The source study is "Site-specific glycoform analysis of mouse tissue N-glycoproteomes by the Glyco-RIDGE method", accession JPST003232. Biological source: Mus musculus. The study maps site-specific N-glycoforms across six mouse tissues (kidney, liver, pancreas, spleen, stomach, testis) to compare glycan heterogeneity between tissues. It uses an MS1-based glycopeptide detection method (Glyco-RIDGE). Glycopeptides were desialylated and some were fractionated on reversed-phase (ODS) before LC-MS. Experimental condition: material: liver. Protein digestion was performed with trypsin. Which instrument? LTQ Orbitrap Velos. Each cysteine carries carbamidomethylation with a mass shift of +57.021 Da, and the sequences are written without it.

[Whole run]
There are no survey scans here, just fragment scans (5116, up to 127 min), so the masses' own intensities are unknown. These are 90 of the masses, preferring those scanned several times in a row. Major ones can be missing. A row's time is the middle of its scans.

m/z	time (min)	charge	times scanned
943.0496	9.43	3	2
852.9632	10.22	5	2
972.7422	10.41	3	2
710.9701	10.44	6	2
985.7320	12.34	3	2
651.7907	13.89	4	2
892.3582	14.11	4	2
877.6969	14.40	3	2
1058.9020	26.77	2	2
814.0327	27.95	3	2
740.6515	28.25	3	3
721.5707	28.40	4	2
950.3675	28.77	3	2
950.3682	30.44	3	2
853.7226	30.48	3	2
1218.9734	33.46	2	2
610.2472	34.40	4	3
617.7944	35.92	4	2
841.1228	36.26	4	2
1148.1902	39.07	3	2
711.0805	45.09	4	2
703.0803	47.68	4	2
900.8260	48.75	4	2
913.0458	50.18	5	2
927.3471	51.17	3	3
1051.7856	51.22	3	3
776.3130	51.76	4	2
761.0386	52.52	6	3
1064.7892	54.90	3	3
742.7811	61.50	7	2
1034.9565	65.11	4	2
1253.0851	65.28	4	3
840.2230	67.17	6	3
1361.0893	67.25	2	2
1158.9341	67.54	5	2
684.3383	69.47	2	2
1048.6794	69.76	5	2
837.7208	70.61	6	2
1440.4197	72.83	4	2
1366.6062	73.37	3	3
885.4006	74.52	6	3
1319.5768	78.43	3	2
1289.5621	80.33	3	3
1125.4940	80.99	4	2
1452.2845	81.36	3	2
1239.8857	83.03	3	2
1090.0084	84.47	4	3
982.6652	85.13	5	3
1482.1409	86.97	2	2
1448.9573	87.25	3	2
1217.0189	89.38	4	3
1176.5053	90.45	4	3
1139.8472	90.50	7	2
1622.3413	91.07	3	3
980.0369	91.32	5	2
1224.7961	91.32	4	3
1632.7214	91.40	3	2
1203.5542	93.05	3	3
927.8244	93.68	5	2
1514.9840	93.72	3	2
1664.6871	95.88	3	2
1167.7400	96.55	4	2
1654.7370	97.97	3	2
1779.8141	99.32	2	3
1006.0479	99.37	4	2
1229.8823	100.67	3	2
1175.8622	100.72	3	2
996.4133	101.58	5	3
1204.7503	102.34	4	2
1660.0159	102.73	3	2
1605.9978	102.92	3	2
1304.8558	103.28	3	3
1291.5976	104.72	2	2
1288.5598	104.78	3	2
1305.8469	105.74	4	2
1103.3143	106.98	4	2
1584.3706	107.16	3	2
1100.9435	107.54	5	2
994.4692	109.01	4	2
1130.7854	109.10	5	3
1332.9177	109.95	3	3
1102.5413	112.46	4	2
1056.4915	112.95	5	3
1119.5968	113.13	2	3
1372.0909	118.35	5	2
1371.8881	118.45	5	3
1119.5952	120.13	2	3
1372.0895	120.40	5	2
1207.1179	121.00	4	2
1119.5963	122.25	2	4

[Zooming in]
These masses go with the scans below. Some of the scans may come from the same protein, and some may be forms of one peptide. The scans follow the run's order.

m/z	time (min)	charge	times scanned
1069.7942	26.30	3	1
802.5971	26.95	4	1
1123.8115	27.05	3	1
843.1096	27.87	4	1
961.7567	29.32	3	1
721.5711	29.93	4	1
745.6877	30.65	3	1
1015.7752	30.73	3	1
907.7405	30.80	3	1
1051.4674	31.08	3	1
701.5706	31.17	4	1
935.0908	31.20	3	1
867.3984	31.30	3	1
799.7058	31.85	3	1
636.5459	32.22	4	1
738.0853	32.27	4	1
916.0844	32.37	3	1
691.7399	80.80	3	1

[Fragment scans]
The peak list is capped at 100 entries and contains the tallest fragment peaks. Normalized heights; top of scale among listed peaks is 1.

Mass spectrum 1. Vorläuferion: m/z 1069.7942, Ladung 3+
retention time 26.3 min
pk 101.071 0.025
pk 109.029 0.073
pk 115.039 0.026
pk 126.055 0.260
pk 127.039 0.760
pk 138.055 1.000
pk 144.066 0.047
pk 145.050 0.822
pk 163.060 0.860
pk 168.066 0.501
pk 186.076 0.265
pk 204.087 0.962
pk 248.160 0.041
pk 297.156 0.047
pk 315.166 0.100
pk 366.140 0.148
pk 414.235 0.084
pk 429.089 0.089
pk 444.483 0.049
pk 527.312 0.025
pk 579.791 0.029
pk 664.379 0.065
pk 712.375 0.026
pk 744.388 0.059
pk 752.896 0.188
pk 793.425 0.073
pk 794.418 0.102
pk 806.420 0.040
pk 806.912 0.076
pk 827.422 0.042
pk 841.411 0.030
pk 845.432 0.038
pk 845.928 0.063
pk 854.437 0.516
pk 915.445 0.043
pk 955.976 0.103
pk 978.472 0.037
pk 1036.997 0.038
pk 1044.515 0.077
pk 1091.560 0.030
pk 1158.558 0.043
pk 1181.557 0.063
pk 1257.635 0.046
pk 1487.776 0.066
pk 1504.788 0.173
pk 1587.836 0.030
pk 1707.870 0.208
Peaks accounted for: y2 248.160, y7 712.375, y8 841.411, y9 978.472, y10 1091.560, b3 315.166, b4 414.235, b5 527.312, b6 664.379, b7 793.425, b10 1044.515, b11 1158.558, b11++ 579.791, b12 1257.635, b3-H2O 297.156, HexNAc fragment 138.055, HexNAc fragment 144.066, HexNAc-2H2O 168.066, HexNAc-H2O 186.076, HexNAc 204.087, HexHexNAc 366.140, Y0++ 752.896, Y1++ 854.437, Y2++ 955.976, Y3++ 1036.997, Y0 1504.788, Y1 1707.870, imm(Q) 101.071
Putative peptide: VSQVLHEGGHN[Glycan:HexNAc2Hex8]VTK
Reliability: 90%
Alternative assignments: none

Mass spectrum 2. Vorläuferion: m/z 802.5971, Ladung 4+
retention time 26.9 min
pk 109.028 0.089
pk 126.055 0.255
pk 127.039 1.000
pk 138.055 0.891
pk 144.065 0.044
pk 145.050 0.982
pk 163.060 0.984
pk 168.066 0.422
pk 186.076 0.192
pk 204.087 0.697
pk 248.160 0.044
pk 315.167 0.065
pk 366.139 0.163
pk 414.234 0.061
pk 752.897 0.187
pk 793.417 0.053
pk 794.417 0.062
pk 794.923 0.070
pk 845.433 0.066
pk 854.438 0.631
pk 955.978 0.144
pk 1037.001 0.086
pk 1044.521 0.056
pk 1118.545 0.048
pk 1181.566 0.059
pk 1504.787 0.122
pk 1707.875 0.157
Peaks accounted for: y2 248.160, b3 315.167, b4 414.234, b7 793.417, b10 1044.521, HexNAc fragment 138.055, HexNAc fragment 144.065, HexNAc-2H2O 168.066, HexNAc-H2O 186.076, HexNAc 204.087, HexHexNAc 366.139, Y0++ 752.897, Y1++ 854.438, Y2++ 955.978, Y3++ 1037.001, Y0 1504.787, Y1 1707.875
Putative peptide: VSQVLHEGGHN[Glycan:HexNAc2Hex8]VTK
Reliability: 90%
Alternative assignments: none

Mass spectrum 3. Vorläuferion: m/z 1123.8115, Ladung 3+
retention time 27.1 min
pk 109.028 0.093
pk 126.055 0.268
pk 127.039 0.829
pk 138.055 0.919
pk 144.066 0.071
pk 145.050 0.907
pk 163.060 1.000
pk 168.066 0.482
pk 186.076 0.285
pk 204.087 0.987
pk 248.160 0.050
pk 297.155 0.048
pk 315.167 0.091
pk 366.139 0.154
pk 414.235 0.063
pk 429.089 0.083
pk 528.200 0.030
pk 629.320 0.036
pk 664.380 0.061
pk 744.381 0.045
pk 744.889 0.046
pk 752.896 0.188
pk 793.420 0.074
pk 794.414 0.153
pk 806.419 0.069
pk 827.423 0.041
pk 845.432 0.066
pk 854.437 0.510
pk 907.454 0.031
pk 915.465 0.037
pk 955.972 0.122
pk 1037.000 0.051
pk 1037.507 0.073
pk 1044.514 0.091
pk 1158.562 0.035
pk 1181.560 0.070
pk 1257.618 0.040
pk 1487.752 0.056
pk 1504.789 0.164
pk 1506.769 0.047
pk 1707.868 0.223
Peaks accounted for: y2 248.160, b3 315.167, b4 414.235, b6 664.380, b7 793.420, b9 907.454, b10 1044.514, b11 1158.562, b12 1257.618, b12++ 629.320, b3-H2O 297.155, HexNAc fragment 138.055, HexNAc fragment 144.066, HexNAc-2H2O 168.066, HexNAc-H2O 186.076, HexNAc 204.087, HexHexNAc 366.139, Y0++ 752.896, Y1++ 854.437, Y2++ 955.972, Y3++ 1037.000, Y0 1504.789, Y1 1707.868, Y3++ M+1 1037.507
Putative peptide: VSQVLHEGGHN[Glycan:HexNAc2Hex9]VTK
Reliability: 90%
Alternative assignments: none

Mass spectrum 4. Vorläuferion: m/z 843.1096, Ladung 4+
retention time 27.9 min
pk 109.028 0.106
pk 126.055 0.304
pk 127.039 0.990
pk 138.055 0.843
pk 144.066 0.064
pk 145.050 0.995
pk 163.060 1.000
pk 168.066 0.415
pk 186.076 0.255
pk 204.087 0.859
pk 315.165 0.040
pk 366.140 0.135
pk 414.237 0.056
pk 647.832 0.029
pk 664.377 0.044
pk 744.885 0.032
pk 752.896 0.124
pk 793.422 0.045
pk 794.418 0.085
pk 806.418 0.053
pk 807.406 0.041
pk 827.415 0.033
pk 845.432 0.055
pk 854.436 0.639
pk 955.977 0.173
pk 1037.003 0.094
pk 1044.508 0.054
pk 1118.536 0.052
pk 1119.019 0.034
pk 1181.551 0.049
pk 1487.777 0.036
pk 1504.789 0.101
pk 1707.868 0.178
Peaks accounted for: b3 315.165, b4 414.237, b6 664.377, b7 793.422, b10 1044.508, HexNAc fragment 138.055, HexNAc fragment 144.066, HexNAc-2H2O 168.066, HexNAc-H2O 186.076, HexNAc 204.087, HexHexNAc 366.140, Y0++ 752.896, Y1++ 854.436, Y2++ 955.977, Y3++ 1037.003, Y0 1504.789, Y1 1707.868
Putative peptide: VSQVLHEGGHN[Glycan:HexNAc2Hex9]VTK
Reliability: 90%
Alternative assignments: none

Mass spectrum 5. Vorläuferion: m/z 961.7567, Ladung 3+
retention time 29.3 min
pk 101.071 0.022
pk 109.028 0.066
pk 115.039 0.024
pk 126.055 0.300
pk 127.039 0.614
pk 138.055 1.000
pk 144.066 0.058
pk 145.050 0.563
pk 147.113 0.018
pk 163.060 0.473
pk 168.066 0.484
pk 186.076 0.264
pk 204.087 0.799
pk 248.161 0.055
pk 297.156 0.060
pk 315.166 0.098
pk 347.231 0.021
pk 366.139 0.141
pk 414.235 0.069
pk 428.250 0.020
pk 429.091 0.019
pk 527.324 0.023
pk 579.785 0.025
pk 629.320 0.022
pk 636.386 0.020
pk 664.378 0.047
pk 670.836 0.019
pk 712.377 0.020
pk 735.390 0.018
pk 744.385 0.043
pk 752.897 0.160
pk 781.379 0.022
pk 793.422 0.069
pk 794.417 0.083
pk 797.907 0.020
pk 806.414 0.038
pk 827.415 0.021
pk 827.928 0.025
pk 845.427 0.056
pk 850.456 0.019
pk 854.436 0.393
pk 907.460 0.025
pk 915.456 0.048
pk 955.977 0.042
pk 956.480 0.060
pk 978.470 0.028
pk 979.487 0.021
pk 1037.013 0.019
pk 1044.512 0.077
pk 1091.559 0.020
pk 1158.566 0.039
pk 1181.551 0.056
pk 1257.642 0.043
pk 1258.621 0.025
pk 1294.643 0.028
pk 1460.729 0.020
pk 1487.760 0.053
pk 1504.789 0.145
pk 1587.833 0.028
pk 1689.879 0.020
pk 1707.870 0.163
Peaks accounted for: y1 147.113, y2 248.161, y3 347.231, y7 712.377, y9 978.470, y10 1091.559, b3 315.166, b4 414.235, b5 527.324, b6 664.378, b7 793.422, b9 907.460, b10 1044.512, b11 1158.566, b11++ 579.785, b12 1257.642, b12++ 629.320, b3-H2O 297.156, b13-H2O++ 670.836, a6 636.386, HexNAc fragment 138.055, HexNAc fragment 144.066, HexNAc-2H2O 168.066, HexNAc-H2O 186.076, HexNAc 204.087, HexHexNAc 366.139, Y0++ 752.897, Y1++ 854.436, Y2++ 955.977, Y3++ 1037.013, Y0 1504.789, Y1 1707.870, internal SQVL 428.250, imm(Q) 101.071, Y2++ M+1 956.480
Putative peptide: VSQVLHEGGHN[Glycan:HexNAc2Hex6]VTK
Reliability: 90%
Alternative assignments: none

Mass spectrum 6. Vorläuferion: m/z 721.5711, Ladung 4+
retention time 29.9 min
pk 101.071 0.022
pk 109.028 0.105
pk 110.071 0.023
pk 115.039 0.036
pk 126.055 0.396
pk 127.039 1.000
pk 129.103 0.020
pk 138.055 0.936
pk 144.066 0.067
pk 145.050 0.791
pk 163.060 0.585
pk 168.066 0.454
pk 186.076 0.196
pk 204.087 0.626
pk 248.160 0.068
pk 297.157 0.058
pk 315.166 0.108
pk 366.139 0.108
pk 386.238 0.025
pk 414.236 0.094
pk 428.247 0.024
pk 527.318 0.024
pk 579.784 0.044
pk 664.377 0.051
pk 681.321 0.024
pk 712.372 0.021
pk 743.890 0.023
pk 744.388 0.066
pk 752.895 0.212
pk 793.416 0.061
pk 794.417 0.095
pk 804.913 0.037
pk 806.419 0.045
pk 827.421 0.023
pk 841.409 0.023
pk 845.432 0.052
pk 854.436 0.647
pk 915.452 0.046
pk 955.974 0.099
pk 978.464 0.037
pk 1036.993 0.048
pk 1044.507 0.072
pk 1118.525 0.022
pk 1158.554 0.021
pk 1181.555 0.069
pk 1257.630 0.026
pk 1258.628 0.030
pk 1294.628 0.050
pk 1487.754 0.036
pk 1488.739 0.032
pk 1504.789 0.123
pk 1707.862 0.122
Peaks accounted for: y2 248.160, y7 712.372, y8 841.409, y9 978.464, b3 315.166, b4 414.236, b5 527.318, b6 664.377, b7 793.416, b11 1158.554, b11++ 579.784, b12 1257.630, y1-H2O 129.103, b3-H2O 297.157, a4 386.238, HexNAc fragment 138.055, HexNAc fragment 144.066, HexNAc-2H2O 168.066, HexNAc-H2O 186.076, HexNAc 204.087, HexHexNAc 366.139, Y0++ 752.895, Y1++ 854.436, Y2++ 955.974, Y3++ 1036.993, Y0 1504.789, Y1 1707.862, internal SQVL 428.247, imm(Q) 101.071, imm(H) 110.071, b12 M+1 1258.628
Putative peptide: VSQVLHEGGHN[Glycan:HexNAc2Hex6]VTK
Reliability: 90%
Alternative assignments: none

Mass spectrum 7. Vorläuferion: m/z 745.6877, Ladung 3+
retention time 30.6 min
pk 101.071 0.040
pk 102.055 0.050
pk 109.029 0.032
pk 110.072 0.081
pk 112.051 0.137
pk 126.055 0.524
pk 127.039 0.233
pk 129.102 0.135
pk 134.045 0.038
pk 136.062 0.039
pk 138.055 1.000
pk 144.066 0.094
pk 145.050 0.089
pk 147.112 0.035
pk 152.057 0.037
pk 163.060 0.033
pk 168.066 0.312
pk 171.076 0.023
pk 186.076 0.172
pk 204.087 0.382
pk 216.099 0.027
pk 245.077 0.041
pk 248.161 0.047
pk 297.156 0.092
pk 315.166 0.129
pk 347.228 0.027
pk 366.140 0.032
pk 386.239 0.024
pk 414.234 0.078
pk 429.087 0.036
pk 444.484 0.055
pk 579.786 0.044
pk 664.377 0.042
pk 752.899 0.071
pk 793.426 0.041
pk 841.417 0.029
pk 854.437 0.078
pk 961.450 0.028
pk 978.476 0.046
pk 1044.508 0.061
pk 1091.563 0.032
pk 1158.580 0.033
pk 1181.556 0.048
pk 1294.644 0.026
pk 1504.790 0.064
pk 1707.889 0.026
Peaks accounted for: y1 147.112, y2 248.161, y3 347.228, y8 841.417, y9 978.476, y10 1091.563, b3 315.166, b4 414.234, b6 664.377, b7 793.426, b11++ 579.786, y1-H2O 129.102, y9-NH3 961.450, b3-H2O 297.156, a4 386.239, HexNAc fragment 138.055, HexNAc fragment 144.066, HexNAc-2H2O 168.066, HexNAc-H2O 186.076, HexNAc 204.087, HexHexNAc 366.140, Y0++ 752.899, Y1++ 854.437, Y0 1504.790, internal SQ 216.099, imm(Q) 101.071, imm(E) 102.055, imm(H) 110.072
Putative peptide: VSQVLHEGGHN[Glycan:HexNAc2Hex2]VTK
Reliability: 90%
Alternative assignments: none

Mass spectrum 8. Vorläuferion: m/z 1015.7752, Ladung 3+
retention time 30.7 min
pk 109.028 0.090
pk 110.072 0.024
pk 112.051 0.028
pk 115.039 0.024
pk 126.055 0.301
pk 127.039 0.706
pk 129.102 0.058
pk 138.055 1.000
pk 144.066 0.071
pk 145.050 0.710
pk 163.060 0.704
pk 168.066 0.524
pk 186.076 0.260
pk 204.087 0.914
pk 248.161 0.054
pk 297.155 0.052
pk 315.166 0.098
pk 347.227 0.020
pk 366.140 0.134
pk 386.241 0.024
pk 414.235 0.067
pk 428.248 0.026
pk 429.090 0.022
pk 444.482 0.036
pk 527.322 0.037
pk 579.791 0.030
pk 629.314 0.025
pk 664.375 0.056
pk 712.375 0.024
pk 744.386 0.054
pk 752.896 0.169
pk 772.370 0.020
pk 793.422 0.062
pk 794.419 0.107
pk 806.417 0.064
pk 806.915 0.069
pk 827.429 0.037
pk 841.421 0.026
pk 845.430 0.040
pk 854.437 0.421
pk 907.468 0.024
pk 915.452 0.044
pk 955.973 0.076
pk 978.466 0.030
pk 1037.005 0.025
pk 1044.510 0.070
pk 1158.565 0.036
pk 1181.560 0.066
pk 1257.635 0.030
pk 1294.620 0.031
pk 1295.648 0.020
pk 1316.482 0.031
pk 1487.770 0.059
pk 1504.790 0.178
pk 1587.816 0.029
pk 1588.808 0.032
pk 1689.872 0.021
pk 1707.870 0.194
Peaks accounted for: y2 248.161, y3 347.227, y7 712.375, y8 841.421, y9 978.466, b3 315.166, b4 414.235, b5 527.322, b6 664.375, b7 793.422, b9 907.468, b10 1044.510, b11 1158.565, b11++ 579.791, b12 1257.635, b12++ 629.314, y1-H2O 129.102, b3-H2O 297.155, a4 386.241, HexNAc fragment 138.055, HexNAc fragment 144.066, HexNAc-2H2O 168.066, HexNAc-H2O 186.076, HexNAc 204.087, HexHexNAc 366.140, Y0++ 752.896, Y1++ 854.437, Y2++ 955.973, Y3++ 1037.005, Y0 1504.790, Y1 1707.870, internal SQVL 428.248, imm(H) 110.072
Putative peptide: VSQVLHEGGHN[Glycan:HexNAc2Hex7]VTK
Reliability: 90%
Alternative assignments: none

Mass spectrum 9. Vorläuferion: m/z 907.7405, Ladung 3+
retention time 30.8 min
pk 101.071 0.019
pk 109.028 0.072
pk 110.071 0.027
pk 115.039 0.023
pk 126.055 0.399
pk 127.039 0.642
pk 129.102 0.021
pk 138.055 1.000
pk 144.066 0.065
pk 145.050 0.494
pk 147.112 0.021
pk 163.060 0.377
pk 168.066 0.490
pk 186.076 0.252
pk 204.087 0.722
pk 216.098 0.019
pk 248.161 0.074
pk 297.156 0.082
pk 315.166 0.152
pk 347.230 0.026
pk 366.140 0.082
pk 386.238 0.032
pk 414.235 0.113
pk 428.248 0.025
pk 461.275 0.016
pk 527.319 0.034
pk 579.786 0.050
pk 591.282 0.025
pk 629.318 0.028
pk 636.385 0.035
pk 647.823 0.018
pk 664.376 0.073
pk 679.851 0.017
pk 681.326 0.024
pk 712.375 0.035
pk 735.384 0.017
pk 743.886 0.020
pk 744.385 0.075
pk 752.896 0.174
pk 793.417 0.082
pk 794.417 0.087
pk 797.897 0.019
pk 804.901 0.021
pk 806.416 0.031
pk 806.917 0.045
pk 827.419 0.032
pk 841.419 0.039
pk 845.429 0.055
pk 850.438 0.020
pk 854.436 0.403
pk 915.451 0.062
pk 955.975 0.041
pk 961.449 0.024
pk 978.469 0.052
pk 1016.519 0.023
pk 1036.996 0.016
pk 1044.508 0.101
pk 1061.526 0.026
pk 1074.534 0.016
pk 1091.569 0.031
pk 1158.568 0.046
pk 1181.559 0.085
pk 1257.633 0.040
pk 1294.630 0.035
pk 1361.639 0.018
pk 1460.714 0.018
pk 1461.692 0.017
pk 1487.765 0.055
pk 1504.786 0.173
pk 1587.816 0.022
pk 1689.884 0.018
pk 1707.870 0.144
Peaks accounted for: y1 147.112, y2 248.161, y3 347.230, y4 461.275, y7 712.375, y8 841.419, y9 978.469, y10 1091.569, b3 315.166, b4 414.235, b5 527.319, b6 664.376, b7 793.417, b8 850.438, b10 1044.508, b11 1158.568, b11++ 579.786, b12 1257.633, b12++ 629.318, b13++ 679.851, y1-H2O 129.102, y9-NH3 961.449, y10-NH3 1074.534, b3-H2O 297.156, a4 386.238, a6 636.385, HexNAc fragment 138.055, HexNAc fragment 144.066, HexNAc-2H2O 168.066, HexNAc-H2O 186.076, HexNAc 204.087, HexHexNAc 366.140, Y0++ 752.896, Y1++ 854.436, Y2++ 955.975, Y3++ 1036.996, Y0 1504.786, Y1 1707.870, internal SQ 216.098, internal SQVL 428.248, imm(Q) 101.071, imm(H) 110.071
Putative peptide: VSQVLHEGGHN[Glycan:HexNAc2Hex5]VTK
Reliability: 90%
Alternative assignments: none

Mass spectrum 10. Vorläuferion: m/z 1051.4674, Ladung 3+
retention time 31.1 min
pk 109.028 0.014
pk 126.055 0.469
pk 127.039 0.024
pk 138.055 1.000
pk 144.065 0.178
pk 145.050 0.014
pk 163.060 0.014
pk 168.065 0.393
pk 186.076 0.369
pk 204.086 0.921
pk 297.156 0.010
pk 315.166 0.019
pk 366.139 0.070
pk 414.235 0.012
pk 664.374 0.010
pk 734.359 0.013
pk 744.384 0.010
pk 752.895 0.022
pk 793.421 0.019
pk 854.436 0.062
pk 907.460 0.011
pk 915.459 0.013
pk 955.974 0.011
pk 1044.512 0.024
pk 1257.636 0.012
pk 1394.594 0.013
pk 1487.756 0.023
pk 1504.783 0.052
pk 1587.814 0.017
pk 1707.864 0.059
Peaks accounted for: b3 315.166, b4 414.235, b6 664.374, b7 793.421, b9 907.460, b10 1044.512, b12 1257.636, b3-H2O 297.156, HexNAc fragment 138.055, HexNAc fragment 144.065, HexNAc-2H2O 168.065, HexNAc-H2O 186.076, HexNAc 204.086, HexHexNAc 366.139, Y0++ 752.895, Y1++ 854.436, Y2++ 955.974, Y0 1504.783, Y1 1707.864
Putative peptide: VSQVLHEGGHNVTK plus an N-glycan near 1648 Da; its composition is open
Reliability: 90%
Alternative assignments: none

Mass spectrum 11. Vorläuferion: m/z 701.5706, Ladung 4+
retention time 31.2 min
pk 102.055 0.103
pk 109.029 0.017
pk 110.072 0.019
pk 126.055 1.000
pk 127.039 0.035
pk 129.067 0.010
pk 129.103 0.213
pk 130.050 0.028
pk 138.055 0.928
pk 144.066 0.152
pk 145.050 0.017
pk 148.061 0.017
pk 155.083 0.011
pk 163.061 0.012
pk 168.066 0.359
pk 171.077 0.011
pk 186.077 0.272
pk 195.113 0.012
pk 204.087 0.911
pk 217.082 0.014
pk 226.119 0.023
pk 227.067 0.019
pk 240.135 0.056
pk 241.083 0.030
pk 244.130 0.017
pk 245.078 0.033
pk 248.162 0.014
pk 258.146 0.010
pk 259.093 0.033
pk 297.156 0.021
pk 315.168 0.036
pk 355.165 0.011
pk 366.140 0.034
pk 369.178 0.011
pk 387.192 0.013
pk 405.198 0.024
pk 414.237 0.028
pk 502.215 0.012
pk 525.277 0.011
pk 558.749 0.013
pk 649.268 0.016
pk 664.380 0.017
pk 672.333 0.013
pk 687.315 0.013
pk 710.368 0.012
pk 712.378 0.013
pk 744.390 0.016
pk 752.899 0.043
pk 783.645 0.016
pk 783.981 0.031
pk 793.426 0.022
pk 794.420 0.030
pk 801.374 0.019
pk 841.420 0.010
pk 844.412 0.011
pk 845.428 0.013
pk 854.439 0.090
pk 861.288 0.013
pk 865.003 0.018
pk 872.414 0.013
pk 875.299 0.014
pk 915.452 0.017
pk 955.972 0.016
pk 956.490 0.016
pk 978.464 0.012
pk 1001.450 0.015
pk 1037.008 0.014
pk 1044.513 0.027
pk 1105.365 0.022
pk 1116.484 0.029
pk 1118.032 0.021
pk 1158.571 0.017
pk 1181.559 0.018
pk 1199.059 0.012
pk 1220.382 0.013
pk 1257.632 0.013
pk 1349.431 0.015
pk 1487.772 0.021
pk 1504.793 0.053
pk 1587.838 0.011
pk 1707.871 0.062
Peaks accounted for: y2 248.162, y7 712.378, y8 841.420, b3 315.168, b4 414.237, b6 664.380, b7 793.426, b11 1158.571, b12 1257.632, y1-H2O 129.103, b3-H2O 297.156, HexNAc fragment 138.055, HexNAc fragment 144.066, HexNAc-2H2O 168.066, HexNAc-H2O 186.077, HexNAc 204.087, HexHexNAc 366.140, Y0++ 752.899, Y1++ 854.439, Y2++ 955.972, Y3++ 1037.008, Y4++ 1118.032, Y5++ 1199.059, Y0 1504.793, Y1 1707.871, imm(E) 102.055, imm(H) 110.072
Putative peptide: VSQVLHEGGHN[Glycan:HexNAc4Hex3]VTK
Reliability: 90%
Alternative assignments: none

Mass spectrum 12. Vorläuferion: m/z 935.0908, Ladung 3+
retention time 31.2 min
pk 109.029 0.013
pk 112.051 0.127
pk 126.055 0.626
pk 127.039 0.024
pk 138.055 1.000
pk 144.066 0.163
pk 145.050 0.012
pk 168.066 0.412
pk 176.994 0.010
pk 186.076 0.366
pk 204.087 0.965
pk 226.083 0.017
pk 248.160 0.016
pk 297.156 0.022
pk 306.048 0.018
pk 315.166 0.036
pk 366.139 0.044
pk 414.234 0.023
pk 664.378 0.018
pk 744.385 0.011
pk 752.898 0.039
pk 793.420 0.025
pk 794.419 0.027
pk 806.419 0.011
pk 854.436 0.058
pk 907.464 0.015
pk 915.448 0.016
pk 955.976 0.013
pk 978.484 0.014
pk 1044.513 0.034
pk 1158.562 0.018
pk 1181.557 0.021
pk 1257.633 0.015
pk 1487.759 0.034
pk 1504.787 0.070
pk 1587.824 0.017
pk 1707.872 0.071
Peaks accounted for: y2 248.160, y9 978.484, b3 315.166, b4 414.234, b6 664.378, b7 793.420, b9 907.464, b10 1044.513, b11 1158.562, b12 1257.633, b3-H2O 297.156, HexNAc fragment 138.055, HexNAc fragment 144.066, HexNAc-2H2O 168.066, HexNAc-H2O 186.076, HexNAc 204.087, HexHexNAc 366.139, Y0++ 752.898, Y1++ 854.436, Y2++ 955.976, Y0 1504.787, Y1 1707.872
Putative peptide: VSQVLHEGGHN[Glycan:HexNAc4Hex3]VTK
Reliability: 90%
Alternative assignments: none

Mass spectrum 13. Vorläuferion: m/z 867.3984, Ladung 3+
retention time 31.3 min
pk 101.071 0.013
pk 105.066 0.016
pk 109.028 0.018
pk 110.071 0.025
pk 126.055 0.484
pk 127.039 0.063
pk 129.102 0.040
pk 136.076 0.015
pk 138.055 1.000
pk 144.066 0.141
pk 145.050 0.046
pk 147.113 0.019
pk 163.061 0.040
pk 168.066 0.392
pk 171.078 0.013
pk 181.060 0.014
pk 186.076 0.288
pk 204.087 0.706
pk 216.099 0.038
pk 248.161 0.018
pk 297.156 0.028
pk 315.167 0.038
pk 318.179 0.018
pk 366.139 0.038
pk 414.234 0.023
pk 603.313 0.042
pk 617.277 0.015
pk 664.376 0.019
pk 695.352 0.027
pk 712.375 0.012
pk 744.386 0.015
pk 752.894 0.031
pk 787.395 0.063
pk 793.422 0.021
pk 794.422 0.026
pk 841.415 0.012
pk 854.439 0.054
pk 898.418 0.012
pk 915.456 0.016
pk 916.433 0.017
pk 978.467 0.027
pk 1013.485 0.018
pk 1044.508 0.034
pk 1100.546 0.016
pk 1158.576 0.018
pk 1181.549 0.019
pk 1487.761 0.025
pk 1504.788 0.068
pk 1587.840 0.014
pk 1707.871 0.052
Peaks accounted for: y1 147.113, y2 248.161, y7 712.375, y8 841.415, y9 978.467, b3 315.167, b4 414.234, b6 664.376, b7 793.422, b10 1044.508, b11 1158.576, y1-H2O 129.102, y7-NH3 695.352, b3-H2O 297.156, HexNAc fragment 138.055, HexNAc fragment 144.066, HexNAc-2H2O 168.066, HexNAc-H2O 186.076, HexNAc 204.087, HexHexNAc 366.139, Y0++ 752.894, Y1++ 854.439, Y0 1504.788, Y1 1707.871, internal SQ 216.099, imm(Q) 101.071, imm(H) 110.071
Putative peptide: VSQVLHEGGHN[Glycan:HexNAc3Hex3]VTK
Reliability: 90%
Alternative assignments: none

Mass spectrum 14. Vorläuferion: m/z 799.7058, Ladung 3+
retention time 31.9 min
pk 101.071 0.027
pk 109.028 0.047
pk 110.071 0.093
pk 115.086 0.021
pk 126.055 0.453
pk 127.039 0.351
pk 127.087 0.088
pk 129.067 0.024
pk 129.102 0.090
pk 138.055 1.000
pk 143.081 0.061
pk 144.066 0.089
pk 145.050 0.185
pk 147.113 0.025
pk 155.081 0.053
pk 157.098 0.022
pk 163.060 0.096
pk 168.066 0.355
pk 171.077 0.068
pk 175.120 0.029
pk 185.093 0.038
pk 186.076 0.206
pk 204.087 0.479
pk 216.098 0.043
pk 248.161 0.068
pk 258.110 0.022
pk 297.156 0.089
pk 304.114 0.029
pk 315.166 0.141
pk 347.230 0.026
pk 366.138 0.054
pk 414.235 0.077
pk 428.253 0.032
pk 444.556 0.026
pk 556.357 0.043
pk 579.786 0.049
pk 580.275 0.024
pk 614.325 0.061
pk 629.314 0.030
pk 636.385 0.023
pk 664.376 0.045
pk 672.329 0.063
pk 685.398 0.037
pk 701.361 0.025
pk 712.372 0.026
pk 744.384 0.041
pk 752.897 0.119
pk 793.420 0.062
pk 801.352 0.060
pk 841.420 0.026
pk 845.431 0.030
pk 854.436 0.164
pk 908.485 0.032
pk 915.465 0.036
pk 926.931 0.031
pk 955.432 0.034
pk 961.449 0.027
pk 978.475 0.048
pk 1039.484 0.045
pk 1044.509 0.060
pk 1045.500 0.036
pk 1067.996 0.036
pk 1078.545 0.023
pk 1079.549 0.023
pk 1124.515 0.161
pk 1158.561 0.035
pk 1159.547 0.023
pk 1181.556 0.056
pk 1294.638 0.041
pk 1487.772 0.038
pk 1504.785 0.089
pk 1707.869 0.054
Peaks accounted for: y1 147.113, y2 248.161, y3 347.230, y7 712.372, y8 841.420, y9 978.475, b3 315.166, b4 414.235, b6 664.376, b7 793.420, b11 1158.561, b11++ 579.786, b12++ 629.314, y1-H2O 129.102, y9-NH3 961.449, b3-H2O 297.156, a6 636.385, HexNAc fragment 138.055, HexNAc fragment 144.066, HexNAc-2H2O 168.066, HexNAc-H2O 186.076, HexNAc 204.087, HexHexNAc 366.138, Y0++ 752.897, Y1++ 854.436, Y0 1504.785, Y1 1707.869, internal SQ 216.098, internal SQVL 428.253, imm(Q) 101.071, imm(H) 110.071
Putative peptide: VSQVLHEGGHN[Glycan:HexNAc2Hex3]VTK
Reliability: 90%
Alternative assignments: none

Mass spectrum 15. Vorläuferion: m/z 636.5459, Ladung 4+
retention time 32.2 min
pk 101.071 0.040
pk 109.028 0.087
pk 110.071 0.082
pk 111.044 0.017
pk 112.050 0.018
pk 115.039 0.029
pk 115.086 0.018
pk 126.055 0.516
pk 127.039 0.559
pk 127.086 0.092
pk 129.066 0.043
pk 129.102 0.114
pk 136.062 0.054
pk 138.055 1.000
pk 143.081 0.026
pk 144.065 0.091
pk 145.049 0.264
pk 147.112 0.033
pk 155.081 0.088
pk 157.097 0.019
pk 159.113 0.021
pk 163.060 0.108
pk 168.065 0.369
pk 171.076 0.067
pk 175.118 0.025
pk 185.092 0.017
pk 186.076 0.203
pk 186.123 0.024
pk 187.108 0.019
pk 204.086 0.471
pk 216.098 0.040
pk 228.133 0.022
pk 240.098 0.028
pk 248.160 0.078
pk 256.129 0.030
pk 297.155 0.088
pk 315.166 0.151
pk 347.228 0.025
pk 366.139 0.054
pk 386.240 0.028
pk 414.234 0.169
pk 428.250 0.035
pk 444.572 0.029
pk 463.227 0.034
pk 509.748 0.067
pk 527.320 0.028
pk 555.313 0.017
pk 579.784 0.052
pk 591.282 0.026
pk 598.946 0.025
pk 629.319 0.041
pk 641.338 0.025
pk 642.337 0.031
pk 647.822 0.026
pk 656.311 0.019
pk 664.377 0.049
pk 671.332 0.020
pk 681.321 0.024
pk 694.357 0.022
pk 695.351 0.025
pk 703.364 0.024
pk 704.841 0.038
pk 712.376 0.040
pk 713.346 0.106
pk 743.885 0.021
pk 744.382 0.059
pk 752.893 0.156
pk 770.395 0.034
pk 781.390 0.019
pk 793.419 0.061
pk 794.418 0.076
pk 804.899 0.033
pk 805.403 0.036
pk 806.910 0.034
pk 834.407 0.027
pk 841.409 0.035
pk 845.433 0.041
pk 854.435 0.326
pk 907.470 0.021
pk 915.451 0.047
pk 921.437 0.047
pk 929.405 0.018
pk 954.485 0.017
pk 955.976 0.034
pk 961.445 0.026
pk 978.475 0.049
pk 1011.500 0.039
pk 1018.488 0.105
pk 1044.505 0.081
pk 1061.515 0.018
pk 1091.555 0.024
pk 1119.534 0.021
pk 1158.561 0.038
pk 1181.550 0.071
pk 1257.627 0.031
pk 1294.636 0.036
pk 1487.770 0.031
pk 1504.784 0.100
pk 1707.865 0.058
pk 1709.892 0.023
Peaks accounted for: y1 147.112, y2 248.160, y3 347.228, y7 712.376, y8 841.409, y9 978.475, y10 1091.555, y13++ 703.364, b2 187.108, b3 315.166, b4 414.234, b5 527.320, b6 664.377, b7 793.419, b9 907.470, b10 1044.505, b11 1158.561, b11++ 579.784, b12 1257.627, b12++ 629.319, y1-H2O 129.102, y7-H2O 694.357, y7-NH3 695.351, y9-NH3 961.445, b3-H2O 297.155, b13-NH3++ 671.332, a2 159.113, a4 386.240, HexNAc fragment 138.055, HexNAc fragment 144.065, HexNAc-2H2O 168.065, HexNAc-H2O 186.076, HexNAc 204.086, HexHexNAc 366.139, Y0++ 752.893, Y1++ 854.435, Y2++ 955.976, Y0 1504.784, Y1 1707.865, internal SQ 216.098, internal QV 228.133, internal SQVL 428.250, imm(Q) 101.071, imm(H) 110.071
Putative peptide: VSQVLHEGGHNVTK, glycosylated (about 1038 Da of glycan, composition uncertain)
Reliability: 90%
Alternative assignments: none

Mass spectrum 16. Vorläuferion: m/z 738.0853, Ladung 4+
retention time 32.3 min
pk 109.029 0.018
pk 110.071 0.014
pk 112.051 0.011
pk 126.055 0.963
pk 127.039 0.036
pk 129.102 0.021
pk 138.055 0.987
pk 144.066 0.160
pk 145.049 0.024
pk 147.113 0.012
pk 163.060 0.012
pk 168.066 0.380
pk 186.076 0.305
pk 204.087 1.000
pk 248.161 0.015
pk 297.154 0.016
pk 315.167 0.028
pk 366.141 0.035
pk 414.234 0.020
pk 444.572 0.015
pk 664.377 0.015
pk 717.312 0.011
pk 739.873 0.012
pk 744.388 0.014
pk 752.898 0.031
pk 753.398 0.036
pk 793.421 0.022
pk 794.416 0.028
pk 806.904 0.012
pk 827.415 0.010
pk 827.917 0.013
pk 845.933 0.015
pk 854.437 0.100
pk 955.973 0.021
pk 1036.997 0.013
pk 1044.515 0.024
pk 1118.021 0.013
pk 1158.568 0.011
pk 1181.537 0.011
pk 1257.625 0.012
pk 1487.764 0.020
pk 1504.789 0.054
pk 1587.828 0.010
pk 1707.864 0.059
Peaks accounted for: y1 147.113, y2 248.161, b3 315.167, b4 414.234, b6 664.377, b7 793.421, b10 1044.515, b11 1158.568, b12 1257.625, y1-H2O 129.102, b3-H2O 297.154, HexNAc fragment 138.055, HexNAc fragment 144.066, HexNAc-2H2O 168.066, HexNAc-H2O 186.076, HexNAc 204.087, HexHexNAc 366.141, Y0++ 752.898, Y1++ 854.437, Y2++ 955.973, Y3++ 1036.997, Y4++ 1118.021, Y0 1504.789, Y1 1707.864, imm(H) 110.071, Y0++ M+1 753.398
Putative peptide: VSQVLHEGGHNVTK carrying about 1445 Da of N-glycan of unsettled composition
Reliability: 90%
Alternative assignments: none

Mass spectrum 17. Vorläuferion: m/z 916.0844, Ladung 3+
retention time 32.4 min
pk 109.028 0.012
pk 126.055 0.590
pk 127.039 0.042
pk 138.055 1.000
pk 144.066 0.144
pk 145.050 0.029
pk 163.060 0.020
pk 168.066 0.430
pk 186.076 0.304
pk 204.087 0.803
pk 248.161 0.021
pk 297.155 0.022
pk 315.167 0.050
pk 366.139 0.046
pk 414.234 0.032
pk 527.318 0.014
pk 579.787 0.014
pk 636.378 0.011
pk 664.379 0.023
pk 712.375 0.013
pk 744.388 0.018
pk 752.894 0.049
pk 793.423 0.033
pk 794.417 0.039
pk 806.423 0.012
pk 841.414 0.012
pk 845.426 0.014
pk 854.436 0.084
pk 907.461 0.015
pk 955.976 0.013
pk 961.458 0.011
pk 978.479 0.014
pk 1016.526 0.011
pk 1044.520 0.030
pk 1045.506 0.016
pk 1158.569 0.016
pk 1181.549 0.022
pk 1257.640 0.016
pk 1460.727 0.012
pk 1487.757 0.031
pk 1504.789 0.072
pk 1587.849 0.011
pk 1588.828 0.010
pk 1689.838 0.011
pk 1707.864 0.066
Peaks accounted for: y2 248.161, y7 712.375, y8 841.414, y9 978.479, b3 315.167, b4 414.234, b5 527.318, b6 664.379, b7 793.423, b9 907.461, b10 1044.520, b11 1158.569, b11++ 579.787, b12 1257.640, y9-NH3 961.458, b3-H2O 297.155, a10 1016.526, HexNAc fragment 138.055, HexNAc fragment 144.066, HexNAc-2H2O 168.066, HexNAc-H2O 186.076, HexNAc 204.087, HexHexNAc 366.139, Y0++ 752.894, Y1++ 854.436, Y2++ 955.976, Y0 1504.789, Y1 1707.864
Putative peptide: VSQVLHEGGHNVTK plus an N-glycan near 1241 Da; its composition is open
Reliability: 90%
Alternative assignments: none

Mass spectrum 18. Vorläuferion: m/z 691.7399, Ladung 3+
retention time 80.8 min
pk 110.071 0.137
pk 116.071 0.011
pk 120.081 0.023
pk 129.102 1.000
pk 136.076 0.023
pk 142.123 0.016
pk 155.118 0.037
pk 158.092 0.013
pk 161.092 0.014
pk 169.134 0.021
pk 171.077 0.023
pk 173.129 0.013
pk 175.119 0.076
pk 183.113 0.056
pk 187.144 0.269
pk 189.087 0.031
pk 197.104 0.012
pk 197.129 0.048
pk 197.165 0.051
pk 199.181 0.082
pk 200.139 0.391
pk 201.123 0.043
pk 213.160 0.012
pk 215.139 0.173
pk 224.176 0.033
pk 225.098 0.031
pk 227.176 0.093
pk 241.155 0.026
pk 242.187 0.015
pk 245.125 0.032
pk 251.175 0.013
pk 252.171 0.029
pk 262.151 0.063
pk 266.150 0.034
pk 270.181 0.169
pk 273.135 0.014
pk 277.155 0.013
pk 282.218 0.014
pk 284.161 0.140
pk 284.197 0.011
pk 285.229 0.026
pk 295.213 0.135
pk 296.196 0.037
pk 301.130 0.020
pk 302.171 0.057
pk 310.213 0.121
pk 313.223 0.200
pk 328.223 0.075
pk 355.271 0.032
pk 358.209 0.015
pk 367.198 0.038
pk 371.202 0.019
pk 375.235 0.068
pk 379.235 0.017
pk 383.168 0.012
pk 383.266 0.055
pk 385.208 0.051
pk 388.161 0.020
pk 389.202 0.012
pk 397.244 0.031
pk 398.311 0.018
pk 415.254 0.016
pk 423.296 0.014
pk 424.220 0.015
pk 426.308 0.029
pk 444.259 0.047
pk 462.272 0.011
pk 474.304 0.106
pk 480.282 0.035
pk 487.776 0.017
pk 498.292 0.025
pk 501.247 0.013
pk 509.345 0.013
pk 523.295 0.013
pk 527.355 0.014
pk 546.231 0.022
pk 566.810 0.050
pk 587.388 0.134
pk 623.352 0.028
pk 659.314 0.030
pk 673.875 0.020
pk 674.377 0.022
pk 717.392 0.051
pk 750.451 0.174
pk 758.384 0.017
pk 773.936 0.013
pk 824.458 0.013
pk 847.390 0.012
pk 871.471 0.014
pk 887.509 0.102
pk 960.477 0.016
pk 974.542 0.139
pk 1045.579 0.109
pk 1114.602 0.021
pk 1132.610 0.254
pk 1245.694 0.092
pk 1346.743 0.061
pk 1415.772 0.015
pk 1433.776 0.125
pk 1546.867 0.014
Peaks accounted for: y1 175.119, y2 262.151, y3 375.235, y4 474.304, y5 587.388, y6 750.451, y7 887.509, y7++ 444.259, y8 974.542, y8++ 487.776, y9 1045.579, y9++ 523.295, y10 1132.610, y10++ 566.810, y11 1245.694, y11++ 623.352, y12 1346.743, y12++ 673.875, y13 1433.776, y13++ 717.392, y14 1546.867, y14++ 773.936, y15++ 824.458, b2 200.139, b3 313.223, b4 426.308, b5 527.355, y1-NH3 158.092, y2-NH3 245.125, y3-NH3 358.209, y10-H2O 1114.602, y13-H2O 1415.772, b2-NH3 183.113, b3-H2O 295.213, b3-NH3 296.196, b5-H2O 509.345, a3 285.229, a4 398.311, internal ST-CO 161.092, internal ST-H2O 171.077, internal IS-CO 173.129, internal LT-CO 187.144, internal ST 189.087, internal SH-CO 197.104, internal LT-H2O 197.129, internal IL-CO 199.181, internal IS 201.123, internal IV 213.160, internal LT 215.139, internal SH 225.098, internal IL 227.176, internal KI 242.187, internal HY-CO 273.135, internal YI 277.155, internal TIS-H2O 284.161, internal HY 301.130, internal TIS 302.171, internal ILT-H2O 310.213, internal ILT 328.223, internal KIL 355.271, internal SASH 383.168, internal SHY 388.161, internal STLS 389.202, internal LTIS 415.254, internal SHYI 501.247, imm(H) 110.071, imm(Y) 136.076, y12++ M+1 674.377
Putative peptide: AKILTISTLSASHYIVISR
Reliability: 99%
Alternative assignments: none

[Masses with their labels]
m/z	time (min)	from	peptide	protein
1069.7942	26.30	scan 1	VSQVLHEGGHN[Glycan:HexNAc2Hex8]VTK	Ugt3a2
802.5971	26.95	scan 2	VSQVLHEGGHN[Glycan:HexNAc2Hex8]VTK	Ugt3a2
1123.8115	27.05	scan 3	VSQVLHEGGHN[Glycan:HexNAc2Hex9]VTK	Ugt3a2
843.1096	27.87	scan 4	VSQVLHEGGHN[Glycan:HexNAc2Hex9]VTK	Ugt3a2
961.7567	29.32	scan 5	VSQVLHEGGHN[Glycan:HexNAc2Hex6]VTK	Ugt3a2
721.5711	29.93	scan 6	VSQVLHEGGHN[Glycan:HexNAc2Hex6]VTK	Ugt3a2
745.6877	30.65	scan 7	VSQVLHEGGHN[Glycan:HexNAc2Hex2]VTK	Ugt3a2
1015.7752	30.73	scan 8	VSQVLHEGGHN[Glycan:HexNAc2Hex7]VTK	Ugt3a2
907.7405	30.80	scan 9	VSQVLHEGGHN[Glycan:HexNAc2Hex5]VTK	Ugt3a2
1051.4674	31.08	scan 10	VSQVLHEGGHNVTK with an N-glycan of about 1648 Da, composition not settled	Ugt3a2
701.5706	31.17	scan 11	VSQVLHEGGHN[Glycan:HexNAc4Hex3]VTK	Ugt3a2
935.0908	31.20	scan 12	VSQVLHEGGHN[Glycan:HexNAc4Hex3]VTK	Ugt3a2
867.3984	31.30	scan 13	VSQVLHEGGHN[Glycan:HexNAc3Hex3]VTK	Ugt3a2
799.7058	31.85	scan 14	VSQVLHEGGHN[Glycan:HexNAc2Hex3]VTK	Ugt3a2
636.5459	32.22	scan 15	VSQVLHEGGHNVTK, glycosylated (about 1038 Da of glycan, composition uncertain)	Ugt3a2
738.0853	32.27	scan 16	VSQVLHEGGHNVTK with an N-glycan of about 1445 Da, composition not settled	Ugt3a2
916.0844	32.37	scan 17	VSQVLHEGGHNVTK carrying about 1241 Da of N-glycan of unsettled composition	Ugt3a2
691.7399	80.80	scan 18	AKILTISTLSASHYIVISR	Ugt3a2

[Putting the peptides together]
- Scans 1, 2, 3, 4, 5, 6, 7, 8, 9, 10, 11, 12, 13, 14, 15, 16, 17 and 18: 2 peptides of UDP-glucuronosyltransferase 3A2 (Ugt3a2, Q8JZZ0). These scans cover residues 23-55 of its 523 residues.